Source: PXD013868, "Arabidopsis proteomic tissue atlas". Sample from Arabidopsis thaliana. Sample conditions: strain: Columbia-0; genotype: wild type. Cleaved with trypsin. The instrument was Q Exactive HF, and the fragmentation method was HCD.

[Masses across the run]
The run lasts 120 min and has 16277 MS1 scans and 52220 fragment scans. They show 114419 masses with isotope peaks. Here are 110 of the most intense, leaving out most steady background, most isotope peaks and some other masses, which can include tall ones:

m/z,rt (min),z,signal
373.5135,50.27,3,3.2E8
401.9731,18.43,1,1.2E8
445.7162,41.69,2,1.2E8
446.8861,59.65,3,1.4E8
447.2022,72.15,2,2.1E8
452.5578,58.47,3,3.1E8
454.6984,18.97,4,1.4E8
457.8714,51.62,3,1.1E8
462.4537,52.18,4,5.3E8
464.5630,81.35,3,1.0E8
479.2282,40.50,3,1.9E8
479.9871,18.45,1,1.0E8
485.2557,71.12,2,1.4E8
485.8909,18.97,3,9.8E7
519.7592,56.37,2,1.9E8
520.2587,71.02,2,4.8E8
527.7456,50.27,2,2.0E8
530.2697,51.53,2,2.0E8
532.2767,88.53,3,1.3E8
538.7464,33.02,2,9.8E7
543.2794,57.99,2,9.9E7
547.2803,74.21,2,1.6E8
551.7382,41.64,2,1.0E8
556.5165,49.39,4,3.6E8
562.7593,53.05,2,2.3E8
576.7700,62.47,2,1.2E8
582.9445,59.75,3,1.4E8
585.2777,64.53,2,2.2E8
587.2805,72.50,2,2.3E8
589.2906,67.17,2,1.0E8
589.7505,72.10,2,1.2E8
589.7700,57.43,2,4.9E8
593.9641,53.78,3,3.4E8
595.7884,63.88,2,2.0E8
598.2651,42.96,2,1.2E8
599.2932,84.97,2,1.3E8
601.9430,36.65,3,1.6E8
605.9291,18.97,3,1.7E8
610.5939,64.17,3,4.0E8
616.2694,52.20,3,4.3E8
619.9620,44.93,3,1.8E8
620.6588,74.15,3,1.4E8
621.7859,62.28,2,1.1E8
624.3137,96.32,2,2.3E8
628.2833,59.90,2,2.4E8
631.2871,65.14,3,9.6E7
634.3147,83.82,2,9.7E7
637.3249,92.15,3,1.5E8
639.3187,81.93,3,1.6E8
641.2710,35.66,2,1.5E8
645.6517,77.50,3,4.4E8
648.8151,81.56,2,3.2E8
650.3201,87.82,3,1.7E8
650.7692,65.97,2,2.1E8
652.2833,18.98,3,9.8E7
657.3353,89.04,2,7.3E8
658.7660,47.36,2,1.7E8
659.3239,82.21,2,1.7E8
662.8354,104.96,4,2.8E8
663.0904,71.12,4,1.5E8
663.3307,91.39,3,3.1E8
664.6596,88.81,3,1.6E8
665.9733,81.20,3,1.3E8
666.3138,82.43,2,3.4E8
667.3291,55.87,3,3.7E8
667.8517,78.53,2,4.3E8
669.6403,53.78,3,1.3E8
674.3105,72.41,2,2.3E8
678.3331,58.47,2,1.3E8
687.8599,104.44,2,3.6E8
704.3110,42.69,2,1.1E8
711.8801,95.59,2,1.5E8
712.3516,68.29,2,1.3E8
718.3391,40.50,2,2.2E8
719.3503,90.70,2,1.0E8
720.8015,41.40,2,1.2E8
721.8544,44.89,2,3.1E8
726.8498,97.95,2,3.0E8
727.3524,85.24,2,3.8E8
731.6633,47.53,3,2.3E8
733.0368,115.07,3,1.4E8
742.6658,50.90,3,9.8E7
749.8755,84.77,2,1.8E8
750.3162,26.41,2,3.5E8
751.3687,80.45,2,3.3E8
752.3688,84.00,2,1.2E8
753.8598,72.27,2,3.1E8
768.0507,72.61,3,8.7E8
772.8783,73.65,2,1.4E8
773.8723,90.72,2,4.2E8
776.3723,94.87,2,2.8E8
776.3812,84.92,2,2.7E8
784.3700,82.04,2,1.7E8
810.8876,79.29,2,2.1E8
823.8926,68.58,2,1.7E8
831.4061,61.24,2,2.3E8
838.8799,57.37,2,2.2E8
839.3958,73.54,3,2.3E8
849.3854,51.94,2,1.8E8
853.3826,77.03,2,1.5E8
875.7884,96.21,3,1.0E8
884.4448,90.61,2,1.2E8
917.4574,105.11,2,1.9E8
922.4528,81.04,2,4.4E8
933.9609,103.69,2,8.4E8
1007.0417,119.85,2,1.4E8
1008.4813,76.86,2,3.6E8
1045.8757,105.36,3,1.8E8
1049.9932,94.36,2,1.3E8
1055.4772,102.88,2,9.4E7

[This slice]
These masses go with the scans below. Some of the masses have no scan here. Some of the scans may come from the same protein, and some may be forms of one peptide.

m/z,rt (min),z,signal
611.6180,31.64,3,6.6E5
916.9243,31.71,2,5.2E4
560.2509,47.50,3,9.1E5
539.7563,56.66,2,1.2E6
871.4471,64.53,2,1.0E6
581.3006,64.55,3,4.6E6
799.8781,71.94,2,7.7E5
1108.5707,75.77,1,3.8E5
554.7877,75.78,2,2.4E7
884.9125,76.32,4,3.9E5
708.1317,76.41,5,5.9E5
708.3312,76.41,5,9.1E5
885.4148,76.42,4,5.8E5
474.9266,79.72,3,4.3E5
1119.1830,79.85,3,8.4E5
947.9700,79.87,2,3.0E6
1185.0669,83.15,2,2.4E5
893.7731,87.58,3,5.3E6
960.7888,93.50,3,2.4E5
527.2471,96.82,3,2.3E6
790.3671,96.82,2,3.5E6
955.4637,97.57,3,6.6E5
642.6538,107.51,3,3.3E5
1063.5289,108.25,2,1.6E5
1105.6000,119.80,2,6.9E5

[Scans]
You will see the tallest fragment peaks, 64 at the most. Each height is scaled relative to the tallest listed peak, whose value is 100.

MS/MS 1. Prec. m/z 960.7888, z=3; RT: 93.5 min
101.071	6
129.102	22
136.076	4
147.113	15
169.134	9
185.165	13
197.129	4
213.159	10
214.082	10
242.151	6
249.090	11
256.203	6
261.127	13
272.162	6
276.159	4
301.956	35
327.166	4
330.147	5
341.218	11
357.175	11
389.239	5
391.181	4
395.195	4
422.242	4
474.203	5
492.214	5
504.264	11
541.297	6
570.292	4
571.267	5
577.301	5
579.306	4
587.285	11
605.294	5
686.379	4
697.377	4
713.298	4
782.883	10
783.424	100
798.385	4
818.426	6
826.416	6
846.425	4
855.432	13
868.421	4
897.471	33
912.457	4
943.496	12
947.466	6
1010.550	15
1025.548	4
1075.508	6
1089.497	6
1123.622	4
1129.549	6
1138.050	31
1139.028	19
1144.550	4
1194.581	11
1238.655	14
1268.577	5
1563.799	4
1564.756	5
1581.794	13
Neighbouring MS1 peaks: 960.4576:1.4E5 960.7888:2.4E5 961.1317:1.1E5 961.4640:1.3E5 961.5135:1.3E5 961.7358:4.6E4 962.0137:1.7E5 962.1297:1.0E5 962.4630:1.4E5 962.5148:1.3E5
Peptide candidates:
1) GSSLM(ox)LPFSDEHSSLSLQESNIIEDK selected as M+1 [90%]
Explained peaks: 1138.050 = y20^2, 129.102 = y1-H2O, 147.113 = y1, 504.264 = y4, 1194.581 = y21^2, 341.218 = NII internal, 587.285 = b6-H2O, 214.082 = b3-H2O, 947.466 = y8, 541.297 = b6-CH4SO, 818.426 = y7, 1089.497 = y19^2, 101.071 = imm Q, 492.214 = b5, 474.203 = b5-H2O, 605.294 = b6, 577.301 = a6, 391.181 = y3, 327.166 = b4-H2O

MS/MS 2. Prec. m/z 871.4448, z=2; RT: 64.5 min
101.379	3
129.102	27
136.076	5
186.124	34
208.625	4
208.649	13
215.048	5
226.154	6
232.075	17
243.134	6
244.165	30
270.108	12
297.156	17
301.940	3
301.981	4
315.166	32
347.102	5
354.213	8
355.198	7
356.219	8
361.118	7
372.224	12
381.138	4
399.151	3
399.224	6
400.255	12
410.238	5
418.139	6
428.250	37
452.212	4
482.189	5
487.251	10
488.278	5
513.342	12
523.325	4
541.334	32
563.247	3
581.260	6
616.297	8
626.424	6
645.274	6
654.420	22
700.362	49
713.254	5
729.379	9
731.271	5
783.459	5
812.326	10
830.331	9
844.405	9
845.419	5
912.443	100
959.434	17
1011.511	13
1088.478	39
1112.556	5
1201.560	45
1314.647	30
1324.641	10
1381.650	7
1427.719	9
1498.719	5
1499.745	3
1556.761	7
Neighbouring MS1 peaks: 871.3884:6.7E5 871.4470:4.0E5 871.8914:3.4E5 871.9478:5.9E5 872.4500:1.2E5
Peptide candidates:
1) GKEILIEDDIEDQPK [99%]
Explained peaks: 1201.560 = y10, 1088.478 = y9, 428.250 = b4, 186.124 = b2, 315.166 = b3, 541.334 = b5, 244.165 = y2, 1314.647 = y11, 129.102 = y1-H2O, 654.420 = b6, 297.156 = b3-H2O, 959.434 = y8, 372.224 = y3, 513.342 = a5, 400.255 = a4, 487.251 = y4, 844.405 = y7, 729.379 = y6, 1427.719 = y12, 354.213 = y3-H2O, 616.297 = y5, 356.219 = EIL internal, 355.198 = y3-NH3, 1556.761 = y13, 226.154 = y2-H2O, 626.424 = a6, 243.134 = EI internal, 1498.719 = b13, 410.238 = b4-H2O, 783.459 = b7, 523.325 = b5-H2O
Further peaks fit a co-eluting peptide: AC(cam)EGPDTVPDPDELAR [z=2] - 232.075 = b2, 361.118 = b3, 418.139 = b4, 700.362 = y6, 731.271 = b7, 830.331 = b8, 912.443 = y8, 1011.511 = y9, 1112.556 = y10, 1324.641 = y12

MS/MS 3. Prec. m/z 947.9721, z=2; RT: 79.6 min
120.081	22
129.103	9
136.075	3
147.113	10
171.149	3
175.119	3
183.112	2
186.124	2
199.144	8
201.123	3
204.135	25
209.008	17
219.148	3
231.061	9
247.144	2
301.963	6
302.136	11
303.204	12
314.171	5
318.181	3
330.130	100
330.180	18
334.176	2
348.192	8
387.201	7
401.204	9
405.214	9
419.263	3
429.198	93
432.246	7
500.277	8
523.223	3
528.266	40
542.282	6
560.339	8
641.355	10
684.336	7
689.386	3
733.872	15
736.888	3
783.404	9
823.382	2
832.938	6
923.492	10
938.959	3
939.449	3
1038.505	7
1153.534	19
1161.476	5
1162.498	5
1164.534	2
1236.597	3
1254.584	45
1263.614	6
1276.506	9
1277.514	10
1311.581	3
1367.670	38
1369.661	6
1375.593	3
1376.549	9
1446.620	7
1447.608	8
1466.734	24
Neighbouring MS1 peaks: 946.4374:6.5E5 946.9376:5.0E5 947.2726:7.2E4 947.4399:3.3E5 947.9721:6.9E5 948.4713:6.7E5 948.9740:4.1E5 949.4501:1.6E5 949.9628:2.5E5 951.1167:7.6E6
Peptide candidates:
1) DDVVVLTDDSFEKEVGK [99%]
Explained peaks: 330.130 = b3, 429.198 = b4, 1254.584 = y11, 528.266 = b5, 1367.670 = y12, 204.135 = y2, 1466.734 = y13, 120.081 = imm F, 1153.534 = y10, 733.872 = y13^2, 303.204 = y3, 302.136 = a3, 147.113 = y1, 923.492 = y8, 641.355 = b6, 129.103 = y1-H2O, 405.214 = FEK internal, 401.204 = a4, 783.404 = y14^2, 231.061 = b2, 199.144 = VV internal, 560.339 = y5, 432.246 = y4, 387.201 = FEK-H2O internal, 1038.505 = y9, 684.336 = y12^2, 832.938 = y15^2, 314.171 = DVV internal, 939.449 = p-NH3^2, 938.959 = p-H2O^2, 171.149 = VV-CO internal, 689.386 = y6, 186.124 = y2-H2O

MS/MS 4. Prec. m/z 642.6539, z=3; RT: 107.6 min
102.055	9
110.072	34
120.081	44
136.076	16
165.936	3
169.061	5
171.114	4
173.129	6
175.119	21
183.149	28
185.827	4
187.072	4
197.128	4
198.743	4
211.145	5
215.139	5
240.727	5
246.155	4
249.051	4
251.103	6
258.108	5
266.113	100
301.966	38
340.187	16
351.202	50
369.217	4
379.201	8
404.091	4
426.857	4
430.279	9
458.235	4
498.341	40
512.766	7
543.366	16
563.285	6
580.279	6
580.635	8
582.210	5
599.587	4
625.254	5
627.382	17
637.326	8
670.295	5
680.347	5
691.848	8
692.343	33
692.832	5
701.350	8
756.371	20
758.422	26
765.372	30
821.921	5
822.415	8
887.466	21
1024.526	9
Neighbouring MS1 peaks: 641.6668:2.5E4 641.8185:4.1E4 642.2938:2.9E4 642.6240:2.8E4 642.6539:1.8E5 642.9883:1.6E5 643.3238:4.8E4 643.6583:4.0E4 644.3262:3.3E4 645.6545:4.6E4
Peptide candidates:
1) EGPLEQFTHEMEPLLR [99%]
Explained peaks: 266.113 = b3-H2O, 120.081 = imm F, 498.341 = y4, 110.072 = imm H, 692.343 = y11-NH3^2, 765.372 = y12^2, 183.149 = PL-CO internal, 758.422 = y6, 887.466 = y7, 175.119 = y1, 756.371 = y12-H2O^2, 627.382 = y5, 340.187 = PLE internal, 1024.526 = y8, 102.055 = a1, 691.848 = y11-H2O^2, 822.415 = y13^2+i, 379.201 = b4-H2O, 580.635 = y14^3, 512.766 = y8^2, 563.285 = y9^2, 211.145 = PL internal, 169.061 = b2-H2O, 821.921 = y13^2, 258.108 = EQ internal, 187.072 = b2

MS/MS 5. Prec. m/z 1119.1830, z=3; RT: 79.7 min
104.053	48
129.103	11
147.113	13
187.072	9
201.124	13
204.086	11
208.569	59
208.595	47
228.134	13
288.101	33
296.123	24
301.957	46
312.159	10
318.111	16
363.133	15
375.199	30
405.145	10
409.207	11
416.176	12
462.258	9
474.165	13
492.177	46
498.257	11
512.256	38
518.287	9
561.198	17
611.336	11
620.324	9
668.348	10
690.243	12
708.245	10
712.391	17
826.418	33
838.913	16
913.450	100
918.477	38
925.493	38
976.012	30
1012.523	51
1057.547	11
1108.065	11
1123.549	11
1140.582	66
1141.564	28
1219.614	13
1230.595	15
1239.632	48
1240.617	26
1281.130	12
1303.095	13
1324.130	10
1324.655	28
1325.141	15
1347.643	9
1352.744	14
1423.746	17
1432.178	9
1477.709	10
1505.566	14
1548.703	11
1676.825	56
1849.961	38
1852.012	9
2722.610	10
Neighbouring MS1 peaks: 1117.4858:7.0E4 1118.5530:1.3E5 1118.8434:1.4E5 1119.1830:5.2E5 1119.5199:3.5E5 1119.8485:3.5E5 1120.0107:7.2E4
Peptide candidates:
1) SSMGESESTDETYTPESIALVQVSGTGVHNNK selected as M+1 [99%]
Explained peaks: 913.450 = y9, 1140.582 = y11, 1012.523 = y10, 104.053 = imm M, 1239.632 = y12, 492.177 = b5, 925.493 = y18^2, 1849.961 = y18, 512.256 = y4, 826.418 = y8, 288.101 = b3-H2O, 375.199 = y3, 976.012 = y19^2, 712.391 = y14^2, 561.198 = b6-H2O, 1423.746 = y14, 318.111 = MGE internal, 363.133 = b4, 1505.566 = b14, 1352.744 = y13, 201.124 = SI internal, 147.113 = y1, 228.134 = VQ internal, 474.165 = b5-H2O, 690.243 = b7-H2O, 1108.065 = y21^2, 611.336 = y5, 498.257 = y10-NH3^2, 1123.549 = y11-NH3, 129.103 = y1-H2O, 1057.547 = y20^2, 668.348 = y6, 405.145 = SMGE internal, 1324.130 = y25^2, 708.245 = b7, 187.072 = GE internal, 1432.178 = y27^2, 620.324 = y12^2

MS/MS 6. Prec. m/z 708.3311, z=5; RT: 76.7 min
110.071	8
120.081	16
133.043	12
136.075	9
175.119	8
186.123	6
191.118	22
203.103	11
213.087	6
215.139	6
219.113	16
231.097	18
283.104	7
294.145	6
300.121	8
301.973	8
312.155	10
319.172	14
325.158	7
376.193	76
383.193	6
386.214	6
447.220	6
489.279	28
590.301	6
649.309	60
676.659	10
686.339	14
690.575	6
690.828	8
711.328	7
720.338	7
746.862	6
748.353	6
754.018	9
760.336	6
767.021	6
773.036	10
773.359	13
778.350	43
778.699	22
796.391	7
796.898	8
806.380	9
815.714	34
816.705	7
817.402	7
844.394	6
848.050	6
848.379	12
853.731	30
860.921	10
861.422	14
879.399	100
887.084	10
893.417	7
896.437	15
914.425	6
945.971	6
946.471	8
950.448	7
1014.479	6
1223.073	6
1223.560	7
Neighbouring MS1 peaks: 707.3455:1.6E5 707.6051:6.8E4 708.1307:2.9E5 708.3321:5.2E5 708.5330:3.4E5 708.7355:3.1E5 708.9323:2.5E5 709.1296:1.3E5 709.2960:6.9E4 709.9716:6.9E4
Peptide candidates:
1) AFLDVHEQEGSHAGGIHLEMTGQNVTEC(cam)IGGSR selected as M+1 [70%]
2) AFLDVHEQEGSHAGGIHLEMTGQN(deam)VTEC(cam)IGGSR [10%]
3) AFLDVHEQEGSHAGGIHLEMTGQ(deam)NVTEC(cam)IGGSR [5%]
Explained peaks, assuming the first: 879.399 = y8, 376.193 = y4, 649.309 = y6, 778.350 = y7, 815.714 = b23^3, 853.731 = b24^3, 489.279 = y5, 191.118 = a2, 231.097 = TE internal, 120.081 = imm F, 219.113 = b2, 319.172 = y3, 133.043 = imm C(cam), 203.103 = TE-CO internal, 676.659 = b19^3, 773.036 = b22^3, 754.018 = b21^3, 110.071 = imm H, 175.119 = y1, 325.158 = y6^2, 711.328 = b13^2, 893.417 = b17^2, 720.338 = b20^3, 760.336 = y7-H2O, 447.220 = b4, 213.087 = TE-H2O internal, 1223.073 = b23^2, 1014.479 = b19^2

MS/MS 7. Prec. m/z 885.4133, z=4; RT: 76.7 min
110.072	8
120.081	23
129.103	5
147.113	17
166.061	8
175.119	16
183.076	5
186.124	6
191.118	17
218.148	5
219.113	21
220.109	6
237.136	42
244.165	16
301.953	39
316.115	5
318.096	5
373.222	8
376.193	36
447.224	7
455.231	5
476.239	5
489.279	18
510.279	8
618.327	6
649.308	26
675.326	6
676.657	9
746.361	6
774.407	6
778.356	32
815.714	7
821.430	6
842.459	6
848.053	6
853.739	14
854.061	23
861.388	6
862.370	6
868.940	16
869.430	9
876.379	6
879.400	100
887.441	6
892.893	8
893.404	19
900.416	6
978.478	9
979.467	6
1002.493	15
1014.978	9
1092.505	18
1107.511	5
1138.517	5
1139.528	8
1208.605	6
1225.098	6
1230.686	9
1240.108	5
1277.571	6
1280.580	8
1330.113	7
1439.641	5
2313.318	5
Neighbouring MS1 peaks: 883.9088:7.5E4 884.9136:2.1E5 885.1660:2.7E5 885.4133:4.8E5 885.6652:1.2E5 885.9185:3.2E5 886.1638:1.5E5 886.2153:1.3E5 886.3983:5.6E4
Peptide candidates:
1) AFLDVHEQ(deam)EGSHAGGIHLEMTGQNVTEC(cam)IGGSR selected as M+1 [65%]
2) AFLDVHEQEGSHAGGIHLEMTGQNVTEC(cam)IGGSR selected as M+2 [15%]
3) AFLDVHEQEGSHAGGIHLEMTGQ(deam)NVTEC(cam)IGGSR selected as M+1 [5%]
Explained peaks, assuming the first: 879.400 = y8, 237.136 = VH internal, 376.193 = y4, 778.356 = y7, 649.308 = y6, 854.061 = b24^3, 120.081 = imm F, 219.113 = b2, 1092.505 = y10, 489.279 = y5, 191.118 = a2, 175.119 = y1, 978.478 = y9, 1014.978 = b19^2, 1280.580 = b24^2, 110.072 = imm H, 447.224 = b4, 1330.113 = b25^2, 861.388 = y8-H2O, 862.370 = y8-NH3, 316.115 = Q(deam)EG internal

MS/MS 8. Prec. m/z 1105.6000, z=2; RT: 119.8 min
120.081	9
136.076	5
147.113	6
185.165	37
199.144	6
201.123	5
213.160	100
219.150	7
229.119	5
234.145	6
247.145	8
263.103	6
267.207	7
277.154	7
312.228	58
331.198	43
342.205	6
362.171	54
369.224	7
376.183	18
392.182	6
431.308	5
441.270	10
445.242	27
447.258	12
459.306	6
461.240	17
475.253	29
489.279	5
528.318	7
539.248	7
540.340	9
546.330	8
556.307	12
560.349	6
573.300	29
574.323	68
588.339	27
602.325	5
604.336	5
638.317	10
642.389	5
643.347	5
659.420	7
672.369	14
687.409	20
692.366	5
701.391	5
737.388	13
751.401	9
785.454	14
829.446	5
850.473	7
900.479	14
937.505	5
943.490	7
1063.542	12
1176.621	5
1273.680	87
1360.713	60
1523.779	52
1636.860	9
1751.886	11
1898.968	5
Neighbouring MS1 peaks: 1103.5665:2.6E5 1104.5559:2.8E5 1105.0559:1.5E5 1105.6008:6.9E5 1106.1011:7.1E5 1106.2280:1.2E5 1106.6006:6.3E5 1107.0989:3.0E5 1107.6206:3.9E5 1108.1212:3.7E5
Peptide candidates:
1) IVVFDIYSPLYDLVQNPSK [90%]
Explained peaks: 213.160 = b2, 1273.680 = y11, 574.323 = b5, 1360.713 = y12, 312.228 = b3, 362.171 = VFD internal, 1523.779 = y13, 331.198 = y3, 185.165 = a2, 573.300 = y5, 475.253 = VFDI internal, 445.242 = y4, 687.409 = b6, 461.240 = VVFD internal, 900.479 = y8, 672.369 = y6, 785.454 = y7, 1063.542 = y9, 1751.886 = y15, 1636.860 = y14, 120.081 = imm F, 247.145 = VF internal, 546.330 = a5, 850.473 = b7, 277.154 = IY internal, 539.248 = FDIY internal, 219.150 = VF-CO internal, 199.144 = VV internal, 263.103 = FD internal, 392.182 = DIY internal, 147.113 = y1, 234.145 = y2, 1898.968 = y16, 701.391 = PLYDLV internal, 201.123 = DI-CO internal, 229.119 = DI internal, 937.505 = b8, 136.076 = imm Y, 1176.621 = y10

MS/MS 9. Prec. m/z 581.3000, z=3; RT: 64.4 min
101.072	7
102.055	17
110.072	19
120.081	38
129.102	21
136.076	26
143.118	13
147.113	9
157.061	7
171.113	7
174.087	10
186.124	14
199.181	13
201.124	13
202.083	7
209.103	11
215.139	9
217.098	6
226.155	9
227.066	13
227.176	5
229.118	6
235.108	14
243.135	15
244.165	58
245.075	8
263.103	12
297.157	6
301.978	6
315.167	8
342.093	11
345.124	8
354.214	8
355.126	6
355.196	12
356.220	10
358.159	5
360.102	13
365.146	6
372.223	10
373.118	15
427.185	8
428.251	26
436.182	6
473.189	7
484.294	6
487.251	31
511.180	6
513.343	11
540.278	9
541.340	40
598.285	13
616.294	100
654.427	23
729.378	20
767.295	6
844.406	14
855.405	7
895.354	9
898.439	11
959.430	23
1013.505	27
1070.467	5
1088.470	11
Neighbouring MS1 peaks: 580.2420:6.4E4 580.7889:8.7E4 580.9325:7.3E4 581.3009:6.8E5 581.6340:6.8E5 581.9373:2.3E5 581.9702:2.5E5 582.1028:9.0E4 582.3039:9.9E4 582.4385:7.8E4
The same neutral mass as scan 2, at another charge and at about the same time. Shared peaks include that scan's y2, y3, y4, y5, y6, y7, y8 and y9.
Peptide candidates:
1) GKEILIEDDIEDQPK [99%]
Explained peaks: 616.294 = y5, 244.165 = y2, 541.340 = b5, 487.251 = y4, 428.251 = b4, 959.430 = y8, 129.102 = y1-H2O, 729.378 = y6, 102.055 = imm E, 243.135 = EI internal, 186.124 = b2, 844.406 = y7, 598.285 = y5-H2O, 201.124 = DI-CO internal, 227.066 = ED-H2O internal, 360.102 = EDD internal, 199.181 = IL-CO internal, 355.196 = y3-NH3, 342.093 = EDD-H2O internal, 513.343 = a5, 1088.470 = y9, 356.220 = EIL internal, 372.223 = y3, 226.155 = y2-H2O, 215.139 = EI-CO internal, 147.113 = y1, 315.167 = b3, 245.075 = ED internal, 354.214 = y3-H2O, 101.072 = imm Q, 473.189 = IEDD internal, 297.157 = b3-H2O, 229.118 = DI internal, 227.176 = IL internal, 358.159 = IED internal, 1070.467 = y9-H2O

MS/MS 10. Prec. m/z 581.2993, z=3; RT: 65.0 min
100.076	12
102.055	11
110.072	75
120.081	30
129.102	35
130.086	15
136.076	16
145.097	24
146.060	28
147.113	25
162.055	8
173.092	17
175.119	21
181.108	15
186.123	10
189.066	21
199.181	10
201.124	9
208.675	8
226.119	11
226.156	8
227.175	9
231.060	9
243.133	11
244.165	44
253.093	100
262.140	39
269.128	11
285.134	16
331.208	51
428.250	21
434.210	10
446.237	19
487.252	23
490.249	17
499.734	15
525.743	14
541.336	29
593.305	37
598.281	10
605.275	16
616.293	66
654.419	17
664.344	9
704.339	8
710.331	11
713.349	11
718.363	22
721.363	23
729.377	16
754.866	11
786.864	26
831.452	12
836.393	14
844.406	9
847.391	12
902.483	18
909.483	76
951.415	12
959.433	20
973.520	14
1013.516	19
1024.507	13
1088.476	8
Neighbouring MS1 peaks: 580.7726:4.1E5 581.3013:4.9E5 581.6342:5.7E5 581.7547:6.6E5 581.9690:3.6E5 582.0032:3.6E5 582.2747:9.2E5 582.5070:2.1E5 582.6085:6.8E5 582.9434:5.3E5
The same neutral mass as scan 2, in a different charge state. The peaks in common include that scan's b6, y2, y4, y5, y6, y7, y8 and y9.
Peptide candidates:
1) GKEILIEDDIEDQPK [99%]
Explained peaks: 616.293 = y5, 244.165 = y2, 129.102 = y1-H2O, 541.336 = b5, 147.113 = y1, 487.252 = y4, 428.250 = b4, 959.433 = y8, 1013.516 = b9, 654.419 = b6, 729.377 = y6, 130.086 = y1-NH3, 102.055 = imm E, 186.123 = b2, 598.281 = y5-H2O, 844.406 = y7, 226.156 = y2-H2O, 1088.476 = y9
Further peaks fit a co-eluting peptide: ATM(ox)EDAHAAILDLDDK [z=3] - 173.092 = b2, 262.140 = y2, 490.249 = y4, 605.275 = y5, 718.363 = y6, 902.483 = y8, 973.520 = y9

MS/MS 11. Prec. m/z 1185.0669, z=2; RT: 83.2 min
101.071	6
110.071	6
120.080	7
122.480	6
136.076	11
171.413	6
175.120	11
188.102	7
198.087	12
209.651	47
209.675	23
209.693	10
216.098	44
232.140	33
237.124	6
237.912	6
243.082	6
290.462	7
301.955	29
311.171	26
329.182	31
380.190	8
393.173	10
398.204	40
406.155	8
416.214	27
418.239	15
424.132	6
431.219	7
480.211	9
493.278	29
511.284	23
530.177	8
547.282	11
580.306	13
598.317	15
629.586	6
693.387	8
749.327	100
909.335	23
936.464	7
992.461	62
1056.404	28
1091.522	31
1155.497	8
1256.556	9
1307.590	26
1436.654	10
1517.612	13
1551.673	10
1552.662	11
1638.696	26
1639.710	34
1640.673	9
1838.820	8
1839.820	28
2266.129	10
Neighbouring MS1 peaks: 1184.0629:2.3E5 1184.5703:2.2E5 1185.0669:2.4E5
Peptide candidates: none found
Part of the spectrum fits: NTISLSLSDESEVGSVSDESVGR [z=2] - 175.120 = y1, 216.098 = b2, 232.140 = y2, 329.182 = b3, 416.214 = b4, 418.239 = y4, 547.282 = y5, 992.461 = y10, 1436.654 = y14, 1551.673 = y15, 1838.820 = y18

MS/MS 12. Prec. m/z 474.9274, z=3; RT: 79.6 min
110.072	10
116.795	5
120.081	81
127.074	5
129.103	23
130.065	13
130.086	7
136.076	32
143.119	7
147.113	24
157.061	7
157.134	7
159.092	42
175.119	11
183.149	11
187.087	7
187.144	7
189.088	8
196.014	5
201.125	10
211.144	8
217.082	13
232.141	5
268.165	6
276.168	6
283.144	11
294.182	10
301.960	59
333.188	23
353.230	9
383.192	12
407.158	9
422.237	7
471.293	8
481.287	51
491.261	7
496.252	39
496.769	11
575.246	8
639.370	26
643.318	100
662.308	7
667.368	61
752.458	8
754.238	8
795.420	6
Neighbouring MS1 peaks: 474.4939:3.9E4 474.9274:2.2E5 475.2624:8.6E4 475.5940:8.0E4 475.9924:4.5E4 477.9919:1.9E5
Peptide candidates:
1) RPVQWIFYTGR [99%]
Explained peaks: 643.318 = y5, 120.081 = imm F, 667.368 = b5, 481.287 = b4, 159.092 = imm W, 496.252 = y4, 136.076 = imm Y, 639.370 = a5, 333.188 = y3, 175.119 = y1, 353.230 = b3, 232.141 = y2

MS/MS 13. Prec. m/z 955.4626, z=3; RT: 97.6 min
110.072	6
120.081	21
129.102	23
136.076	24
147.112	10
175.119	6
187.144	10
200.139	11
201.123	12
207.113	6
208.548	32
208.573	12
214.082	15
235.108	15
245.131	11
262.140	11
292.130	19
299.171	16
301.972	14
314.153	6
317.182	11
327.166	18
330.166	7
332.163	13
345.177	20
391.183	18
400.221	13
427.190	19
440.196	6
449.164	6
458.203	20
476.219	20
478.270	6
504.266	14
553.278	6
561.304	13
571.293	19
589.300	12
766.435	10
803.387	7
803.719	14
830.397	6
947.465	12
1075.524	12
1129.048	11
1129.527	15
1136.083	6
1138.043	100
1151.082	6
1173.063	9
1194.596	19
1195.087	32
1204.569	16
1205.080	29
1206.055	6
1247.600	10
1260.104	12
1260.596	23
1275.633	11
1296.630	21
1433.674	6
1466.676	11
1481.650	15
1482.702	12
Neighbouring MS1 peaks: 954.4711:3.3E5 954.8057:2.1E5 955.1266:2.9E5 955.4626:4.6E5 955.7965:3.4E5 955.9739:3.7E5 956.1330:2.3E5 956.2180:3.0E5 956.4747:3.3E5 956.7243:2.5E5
Peptide candidates:
1) GSSLMLPFSDEHSSLSLQESNIIEDK selected as M+1 [90%]
Explained peaks: 1138.043 = y20^2, 1195.087 = y21^2+i, 129.102 = y1-H2O, 1260.596 = y22^2+i, 120.081 = imm F, 458.203 = b5-H2O, 345.177 = b4, 476.219 = b5, 571.293 = b6-H2O, 1194.596 = y21^2, 327.166 = b4-H2O, 391.183 = y3, 235.108 = FS internal, 1129.527 = y20-NH3^2, 214.082 = b3-H2O, 504.266 = y4, 561.304 = a6, 332.163 = SLM internal, 1075.524 = y9, 201.123 = SL internal, 1260.104 = y22^2, 947.465 = y8, 589.300 = b6, 245.131 = LM internal, 1275.633 = y11, 317.182 = a4, 1129.048 = y20-H2O^2, 262.140 = y2, 147.112 = y1, 207.113 = FS-CO internal, 110.072 = imm H, 314.153 = SLM-H2O internal

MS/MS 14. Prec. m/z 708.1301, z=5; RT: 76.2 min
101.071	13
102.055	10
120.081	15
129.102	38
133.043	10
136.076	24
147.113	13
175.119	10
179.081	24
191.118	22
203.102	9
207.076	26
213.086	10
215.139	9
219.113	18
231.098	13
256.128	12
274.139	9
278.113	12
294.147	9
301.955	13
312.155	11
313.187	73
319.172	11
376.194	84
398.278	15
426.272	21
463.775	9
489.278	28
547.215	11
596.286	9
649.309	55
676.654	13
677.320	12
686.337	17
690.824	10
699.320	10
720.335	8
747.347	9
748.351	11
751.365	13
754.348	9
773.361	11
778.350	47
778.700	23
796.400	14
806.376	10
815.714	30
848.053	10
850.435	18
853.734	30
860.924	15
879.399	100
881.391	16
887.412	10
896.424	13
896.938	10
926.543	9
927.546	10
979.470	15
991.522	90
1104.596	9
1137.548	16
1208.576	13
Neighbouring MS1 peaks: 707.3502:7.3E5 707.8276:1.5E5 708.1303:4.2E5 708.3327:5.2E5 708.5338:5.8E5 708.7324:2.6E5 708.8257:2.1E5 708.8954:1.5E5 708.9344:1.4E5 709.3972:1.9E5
Peptide candidates:
1) AFLDVHEQEGSHAGGIHLEMTGQNVTEC(cam)IGGSR [90%]
Explained peaks: 879.399 = y8, 376.194 = y4, 649.309 = y6, 778.350 = y7, 815.714 = b23^3, 853.734 = b24^3, 489.278 = y5, 191.118 = a2, 219.113 = b2, 120.081 = imm F, 676.654 = b19^3, 101.071 = imm Q, 319.172 = y3, 133.043 = imm C(cam), 102.055 = imm E, 175.119 = y1, 720.335 = b20^3

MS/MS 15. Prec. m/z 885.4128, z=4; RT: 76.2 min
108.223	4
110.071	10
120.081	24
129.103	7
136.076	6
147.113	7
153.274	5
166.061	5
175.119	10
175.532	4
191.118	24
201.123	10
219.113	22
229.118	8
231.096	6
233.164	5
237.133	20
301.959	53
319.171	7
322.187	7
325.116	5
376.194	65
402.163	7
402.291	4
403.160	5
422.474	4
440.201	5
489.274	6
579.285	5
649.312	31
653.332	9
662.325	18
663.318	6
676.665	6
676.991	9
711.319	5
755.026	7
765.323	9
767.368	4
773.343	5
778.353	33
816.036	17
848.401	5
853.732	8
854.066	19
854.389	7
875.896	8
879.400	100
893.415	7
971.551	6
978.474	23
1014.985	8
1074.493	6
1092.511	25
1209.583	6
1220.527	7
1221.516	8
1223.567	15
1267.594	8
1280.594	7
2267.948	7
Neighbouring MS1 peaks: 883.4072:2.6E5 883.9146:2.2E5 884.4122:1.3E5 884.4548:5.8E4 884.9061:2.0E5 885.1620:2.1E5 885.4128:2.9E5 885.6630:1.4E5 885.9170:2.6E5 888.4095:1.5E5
Peptide candidates:
1) AFLDVHEQEGSHAGGIHLEMTGQNVTEC(cam)IGGSR selected as M+2 [55%]
2) AFLDVHEQEGSHAGGIHLEMTGQ(deam)NVTEC(cam)IGGSR selected as M+1 [20%]
3) AFLDVHEQ(deam)EGSHAGGIHLEMTGQNVTEC(cam)IGGSR selected as M+1 [10%]
Explained peaks, assuming the first: 879.400 = y8, 376.194 = y4, 778.353 = y7, 649.312 = y6, 1092.511 = y10, 120.081 = imm F, 191.118 = a2, 978.474 = y9, 219.113 = b2, 237.133 = VH internal, 854.066 = b24^3+i, 110.071 = imm H, 201.123 = VT internal, 175.119 = y1, 853.732 = b24^3, 229.118 = LD internal, 402.163 = QEGS internal, 319.171 = y3, 893.415 = b17^2, 1074.493 = y10-H2O, 489.274 = y5, 676.665 = b19^3, 231.096 = TE internal, 440.201 = y8^2, 711.319 = b13^2

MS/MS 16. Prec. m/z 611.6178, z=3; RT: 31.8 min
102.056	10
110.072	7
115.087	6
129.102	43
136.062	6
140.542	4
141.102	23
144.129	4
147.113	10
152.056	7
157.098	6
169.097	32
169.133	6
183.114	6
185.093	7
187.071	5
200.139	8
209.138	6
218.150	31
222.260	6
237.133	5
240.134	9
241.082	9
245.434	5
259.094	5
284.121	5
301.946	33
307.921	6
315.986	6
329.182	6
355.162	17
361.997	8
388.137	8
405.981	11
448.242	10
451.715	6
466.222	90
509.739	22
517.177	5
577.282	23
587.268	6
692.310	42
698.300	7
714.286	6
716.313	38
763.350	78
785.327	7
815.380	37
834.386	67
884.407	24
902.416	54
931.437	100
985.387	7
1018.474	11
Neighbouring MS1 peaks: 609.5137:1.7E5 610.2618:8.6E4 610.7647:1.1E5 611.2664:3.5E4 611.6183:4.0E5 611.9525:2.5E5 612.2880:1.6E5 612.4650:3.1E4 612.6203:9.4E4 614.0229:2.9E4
Peptide candidates:
1) AKEEEEVSPAADETEAK [99%]
Explained peaks: 931.437 = y9, 466.222 = y9^2, 763.350 = y7, 834.386 = y8, 902.416 = b8, 129.102 = y1-H2O, 692.310 = y6, 716.313 = b6, 815.380 = b7, 169.097 = PA internal, 218.150 = y2, 884.407 = b8-H2O, 141.102 = PA-CO internal, 577.282 = y5, 509.739 = y10^2, 355.162 = PAAD internal, 1018.474 = y10, 448.242 = y4, 147.113 = y1, 102.056 = imm E, 241.082 = EE-H2O internal, 240.134 = PAA internal, 200.139 = b2, 388.137 = EEE internal, 698.300 = b6-H2O, 185.093 = SP internal, 157.098 = SP-CO internal, 451.715 = b8^2, 329.182 = b3, 587.268 = b5, 183.114 = b2-NH3, 517.177 = EEEE internal, 259.094 = EE internal, 187.071 = AD internal

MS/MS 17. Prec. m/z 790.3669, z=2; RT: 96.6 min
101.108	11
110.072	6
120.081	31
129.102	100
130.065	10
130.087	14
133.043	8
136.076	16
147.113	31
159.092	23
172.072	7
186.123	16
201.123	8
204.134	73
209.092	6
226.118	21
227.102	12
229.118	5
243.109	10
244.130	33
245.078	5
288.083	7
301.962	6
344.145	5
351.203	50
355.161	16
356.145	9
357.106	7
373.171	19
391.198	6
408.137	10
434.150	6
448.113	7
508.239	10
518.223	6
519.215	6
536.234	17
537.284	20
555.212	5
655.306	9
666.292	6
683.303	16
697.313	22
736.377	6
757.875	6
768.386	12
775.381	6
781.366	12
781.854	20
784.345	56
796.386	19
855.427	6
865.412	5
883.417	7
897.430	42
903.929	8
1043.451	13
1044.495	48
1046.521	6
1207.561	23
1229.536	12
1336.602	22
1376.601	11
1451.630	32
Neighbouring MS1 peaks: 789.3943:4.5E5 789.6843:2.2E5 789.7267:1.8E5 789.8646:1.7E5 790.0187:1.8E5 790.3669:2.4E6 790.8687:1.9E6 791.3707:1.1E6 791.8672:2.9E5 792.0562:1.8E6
Peptide candidates:
1) KDEYFLSC(cam)WFGK [99%]
Explained peaks: 129.102 = y1-H2O, 204.134 = y2, 784.345 = y6, 351.203 = y3, 1044.495 = y8, 897.430 = y7, 244.130 = b2, 1451.630 = y11, 120.081 = imm F, 147.113 = y1, 159.092 = imm W, 1207.561 = y9, 697.313 = y5, 1336.602 = y10, 226.118 = b2-H2O, 781.854 = p-NH3^2, 537.284 = y4, 796.386 = b6, 373.171 = b3, 536.234 = b4, 186.123 = y2-H2O, 355.161 = b3-H2O, 683.303 = b5, 136.076 = imm Y, 130.087 = y1-NH3, 1043.451 = b8, 1229.536 = b9, 227.102 = b2-NH3, 781.366 = p-H2O^2, 1376.601 = b10, 101.108 = a1, 508.239 = a4, 408.137 = DEY internal, 356.145 = b3-NH3, 655.306 = a5, 201.123 = LS internal, 133.043 = imm C(cam), 883.417 = b7, 855.427 = a7, 434.150 = SC(cam)W internal, 518.223 = b4-H2O, 245.078 = DE internal, 865.412 = b7-H2O, 555.212 = DEYF internal

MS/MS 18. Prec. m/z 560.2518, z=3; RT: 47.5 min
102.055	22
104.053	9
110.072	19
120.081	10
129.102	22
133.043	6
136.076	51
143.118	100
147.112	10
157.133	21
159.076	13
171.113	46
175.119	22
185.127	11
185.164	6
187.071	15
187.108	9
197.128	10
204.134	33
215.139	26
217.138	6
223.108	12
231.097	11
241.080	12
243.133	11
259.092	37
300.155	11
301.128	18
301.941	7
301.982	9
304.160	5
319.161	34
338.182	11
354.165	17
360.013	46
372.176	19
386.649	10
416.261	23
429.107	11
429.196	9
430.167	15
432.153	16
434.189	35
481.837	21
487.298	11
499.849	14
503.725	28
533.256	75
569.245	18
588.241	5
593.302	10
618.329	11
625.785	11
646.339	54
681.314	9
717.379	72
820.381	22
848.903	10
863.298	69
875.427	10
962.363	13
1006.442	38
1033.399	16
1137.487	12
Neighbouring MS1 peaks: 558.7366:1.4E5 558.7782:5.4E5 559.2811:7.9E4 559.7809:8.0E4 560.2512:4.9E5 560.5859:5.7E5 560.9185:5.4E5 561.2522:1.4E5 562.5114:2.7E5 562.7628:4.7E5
Peptide candidates:
1) YHEGTC(cam)DVAIVDDGK [99%]
Explained peaks: 533.256 = y5, 717.379 = y7, 863.298 = b7, 646.339 = y6, 136.076 = imm Y, 434.189 = y4, 319.161 = y3, 204.134 = y2, 129.102 = y1-H2O, 102.055 = imm E, 110.072 = imm H, 301.128 = b2, 432.153 = b7^2, 1033.399 = b9, 430.167 = b3, 962.363 = b8, 147.112 = y1, 187.108 = y2-NH3, 133.043 = imm C(cam), 588.241 = b5

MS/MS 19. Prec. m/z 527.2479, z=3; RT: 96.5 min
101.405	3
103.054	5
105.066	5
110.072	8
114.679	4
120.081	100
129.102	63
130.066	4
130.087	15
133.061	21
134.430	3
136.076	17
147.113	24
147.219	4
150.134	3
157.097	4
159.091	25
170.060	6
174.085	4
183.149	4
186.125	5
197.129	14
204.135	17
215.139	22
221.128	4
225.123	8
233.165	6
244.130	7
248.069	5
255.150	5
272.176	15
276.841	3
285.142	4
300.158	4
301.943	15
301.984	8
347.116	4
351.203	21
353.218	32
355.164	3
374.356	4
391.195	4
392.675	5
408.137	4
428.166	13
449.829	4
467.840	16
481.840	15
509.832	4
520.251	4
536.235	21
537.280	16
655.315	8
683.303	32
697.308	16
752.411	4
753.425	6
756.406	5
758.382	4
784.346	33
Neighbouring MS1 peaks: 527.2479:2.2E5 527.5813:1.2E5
The same neutral mass as scan 17, at another charge and at about the same time. Shared peaks include scan 17's b4, b5, y1, y2, y3, y4, y5 and y6.
Peptide candidates:
1) KDEYFLSC(cam)WFGK [99%]
Explained peaks: 120.081 = imm F, 129.102 = y1-H2O, 784.346 = y6, 683.303 = b5, 159.091 = imm W, 147.113 = y1, 536.235 = b4, 351.203 = y3, 136.076 = imm Y, 204.135 = y2, 697.308 = y5, 537.280 = y4, 130.087 = y1-NH3, 244.130 = b2, 186.125 = y2-H2O, 248.069 = SC(cam) internal, 392.675 = y6^2, 408.137 = DEY internal, 520.251 = y4-NH3, 347.116 = C(cam)W internal, 355.164 = b3-H2O

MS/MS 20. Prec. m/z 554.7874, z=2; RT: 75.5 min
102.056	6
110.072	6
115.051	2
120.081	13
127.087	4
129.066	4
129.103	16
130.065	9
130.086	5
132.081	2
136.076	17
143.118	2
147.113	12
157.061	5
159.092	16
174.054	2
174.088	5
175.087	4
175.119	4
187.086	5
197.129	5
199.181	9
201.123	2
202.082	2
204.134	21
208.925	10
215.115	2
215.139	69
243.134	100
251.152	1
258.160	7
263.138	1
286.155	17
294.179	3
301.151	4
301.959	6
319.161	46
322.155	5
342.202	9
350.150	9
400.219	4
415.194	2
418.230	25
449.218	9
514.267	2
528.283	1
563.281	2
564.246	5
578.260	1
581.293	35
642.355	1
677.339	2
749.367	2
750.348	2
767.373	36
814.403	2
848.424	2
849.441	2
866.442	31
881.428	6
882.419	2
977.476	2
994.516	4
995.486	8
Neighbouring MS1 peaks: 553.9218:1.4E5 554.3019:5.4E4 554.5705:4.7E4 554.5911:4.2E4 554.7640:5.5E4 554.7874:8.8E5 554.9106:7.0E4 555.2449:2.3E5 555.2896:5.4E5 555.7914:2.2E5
Peptide candidates:
1) LEVWYVN(deam)GK [99%]
Explained peaks: 243.134 = b2, 215.139 = a2, 319.161 = y3, 767.373 = y6, 581.293 = y5, 866.442 = y7, 418.230 = y4, 204.134 = y2, 136.076 = imm Y, 286.155 = VW internal, 129.103 = y1-H2O, 159.092 = imm W, 147.113 = y1, 449.218 = VWY internal, 342.202 = b3, 350.150 = WY internal, 995.486 = y8, 258.160 = VW-CO internal, 102.056 = imm E, 130.086 = y1-NH3, 564.246 = WYVN(deam) internal, 322.155 = WY-CO internal, 400.219 = y4-H2O, 301.151 = y3-H2O, 977.476 = y8-H2O, 750.348 = y6-NH3, 263.138 = YV internal, 578.260 = EVWY internal, 528.283 = b4

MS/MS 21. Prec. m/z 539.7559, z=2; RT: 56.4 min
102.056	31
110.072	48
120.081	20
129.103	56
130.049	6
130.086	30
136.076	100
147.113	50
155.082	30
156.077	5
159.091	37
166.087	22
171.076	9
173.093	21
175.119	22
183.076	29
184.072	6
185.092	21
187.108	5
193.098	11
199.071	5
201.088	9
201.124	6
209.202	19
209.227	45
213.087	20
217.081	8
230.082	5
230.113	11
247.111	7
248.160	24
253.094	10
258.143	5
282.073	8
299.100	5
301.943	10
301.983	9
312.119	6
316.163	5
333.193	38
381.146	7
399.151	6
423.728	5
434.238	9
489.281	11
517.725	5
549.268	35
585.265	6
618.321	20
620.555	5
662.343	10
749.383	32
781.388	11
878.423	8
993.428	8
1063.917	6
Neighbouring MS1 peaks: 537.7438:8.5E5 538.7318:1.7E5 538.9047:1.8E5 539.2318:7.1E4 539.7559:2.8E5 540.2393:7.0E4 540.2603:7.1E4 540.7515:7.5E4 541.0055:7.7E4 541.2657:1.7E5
Peptide candidates:
1) EAESLDWTK [99%]
Explained peaks: 129.103 = y1-H2O, 147.113 = y1, 159.091 = imm W, 549.268 = y4, 749.383 = y6, 102.056 = a1, 130.086 = y1-NH3, 183.076 = b2-H2O, 248.160 = y2, 173.093 = a2, 662.343 = y5, 434.238 = y3, 201.088 = b2, 878.423 = y7, 399.151 = b4-H2O, 312.119 = b3-H2O

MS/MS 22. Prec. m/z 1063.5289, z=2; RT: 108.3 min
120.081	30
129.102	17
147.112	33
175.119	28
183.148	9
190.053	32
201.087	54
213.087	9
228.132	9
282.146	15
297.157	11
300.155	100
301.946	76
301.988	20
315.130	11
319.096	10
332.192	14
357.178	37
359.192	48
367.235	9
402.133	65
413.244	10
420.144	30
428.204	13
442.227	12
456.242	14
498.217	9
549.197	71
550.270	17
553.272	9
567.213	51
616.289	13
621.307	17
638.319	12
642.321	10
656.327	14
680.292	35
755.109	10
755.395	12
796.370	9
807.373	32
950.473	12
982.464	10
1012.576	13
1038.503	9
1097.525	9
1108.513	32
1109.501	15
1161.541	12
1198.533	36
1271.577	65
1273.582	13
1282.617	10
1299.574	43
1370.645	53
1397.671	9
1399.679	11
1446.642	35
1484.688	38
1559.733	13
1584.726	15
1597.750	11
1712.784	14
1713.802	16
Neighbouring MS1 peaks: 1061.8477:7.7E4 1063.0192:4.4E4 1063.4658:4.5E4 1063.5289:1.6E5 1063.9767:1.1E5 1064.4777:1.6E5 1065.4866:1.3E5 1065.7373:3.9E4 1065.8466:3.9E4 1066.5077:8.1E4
Peptide candidates: no reliable match
Part of the spectrum fits: EAVIGADVVYSDVWASMGQK [z=2] - 147.112 = y1, 201.087 = b2, 300.155 = b3, 332.192 = y3, 621.307 = y6, 656.327 = b7, 755.395 = b8, 1108.513 = y10, 1271.577 = y11, 1370.645 = y12

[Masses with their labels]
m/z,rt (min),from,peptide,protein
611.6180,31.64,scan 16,AKEEEEVSPAADETEAK,VLN2
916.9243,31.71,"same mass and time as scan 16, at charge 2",AKEEEEVSPAADETEAK,VLN2
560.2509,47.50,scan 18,YHEGTC(cam)DVAIVDDGK,VLN2
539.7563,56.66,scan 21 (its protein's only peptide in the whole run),EAESLDWTK,Similarity to zinc metalloproteinase (Q9FKI1) (rests on one peptide)
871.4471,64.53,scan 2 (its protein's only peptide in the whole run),GKEILIEDDIEDQPK,hypothetical protein (A0A7G2FKI5) (rests on one peptide)
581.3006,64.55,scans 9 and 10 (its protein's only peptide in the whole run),GKEILIEDDIEDQPK,hypothetical protein (A0A7G2FKI5) (rests on one peptide)
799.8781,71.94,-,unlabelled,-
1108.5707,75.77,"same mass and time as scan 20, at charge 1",LEVWYVN(deam)GK,VLN2
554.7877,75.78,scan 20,LEVWYVN(deam)GK,VLN2
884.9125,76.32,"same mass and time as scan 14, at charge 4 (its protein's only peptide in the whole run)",AFLDVHEQEGSHAGGIHLEMTGQNVTEC(cam)IGGSR,DHS1 (rests on one peptide)
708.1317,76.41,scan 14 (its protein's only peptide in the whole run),AFLDVHEQEGSHAGGIHLEMTGQNVTEC(cam)IGGSR,DHS1 (rests on one peptide)
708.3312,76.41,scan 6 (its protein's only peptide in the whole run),AFLDVHEQEGSHAGGIHLEMTGQNVTEC(cam)IGGSR selected as M+1 (modification uncertain),DHS1 (rests on one peptide)
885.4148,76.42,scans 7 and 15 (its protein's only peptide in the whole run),AFLDVHEQ(deam)EGSHAGGIHLEMTGQNVTEC(cam)IGGSR selected as M+1 (uncertain),DHS1 (rests on one peptide)
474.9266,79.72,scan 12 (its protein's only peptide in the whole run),RPVQWIFYTGR,At4g14100 (rests on one peptide)
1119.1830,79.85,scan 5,SSMGESESTDETYTPESIALVQVSGTGVHNNK selected as M+1,VLN2
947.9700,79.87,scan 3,DDVVVLTDDSFEKEVGK,PDIL2-1
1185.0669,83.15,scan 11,unlabelled,-
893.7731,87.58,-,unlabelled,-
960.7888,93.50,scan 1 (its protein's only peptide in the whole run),GSSLM(ox)LPFSDEHSSLSLQESNIIEDK selected as M+1,Similarity to zinc metalloproteinase (Q9FKI1) (rests on one peptide)
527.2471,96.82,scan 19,KDEYFLSC(cam)WFGK,VLN2
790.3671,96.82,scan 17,KDEYFLSC(cam)WFGK,VLN2
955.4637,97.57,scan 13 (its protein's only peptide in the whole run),GSSLMLPFSDEHSSLSLQESNIIEDK selected as M+1,Similarity to zinc metalloproteinase (Q9FKI1) (rests on one peptide)
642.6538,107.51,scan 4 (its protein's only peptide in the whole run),EGPLEQFTHEMEPLLR,RDP1 (rests on one peptide)
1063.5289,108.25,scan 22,unlabelled,-
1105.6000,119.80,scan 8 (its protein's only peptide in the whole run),IVVFDIYSPLYDLVQNPSK,APG (rests on one peptide)

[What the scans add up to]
- Scans 1, 13 and 21: 2 peptides of Similarity to zinc metalloproteinase (Q9FKI1). These scans cover residues 63-88 and 266-274 of its 764 residues.
- Scans 5, 16, 17, 18, 19 and 20: 5 peptides of Villin-2 (VLN2, O81644). These scans cover residues 201-215, 392-400, 431-442, 501-532 and 883-899 of its 976 residues.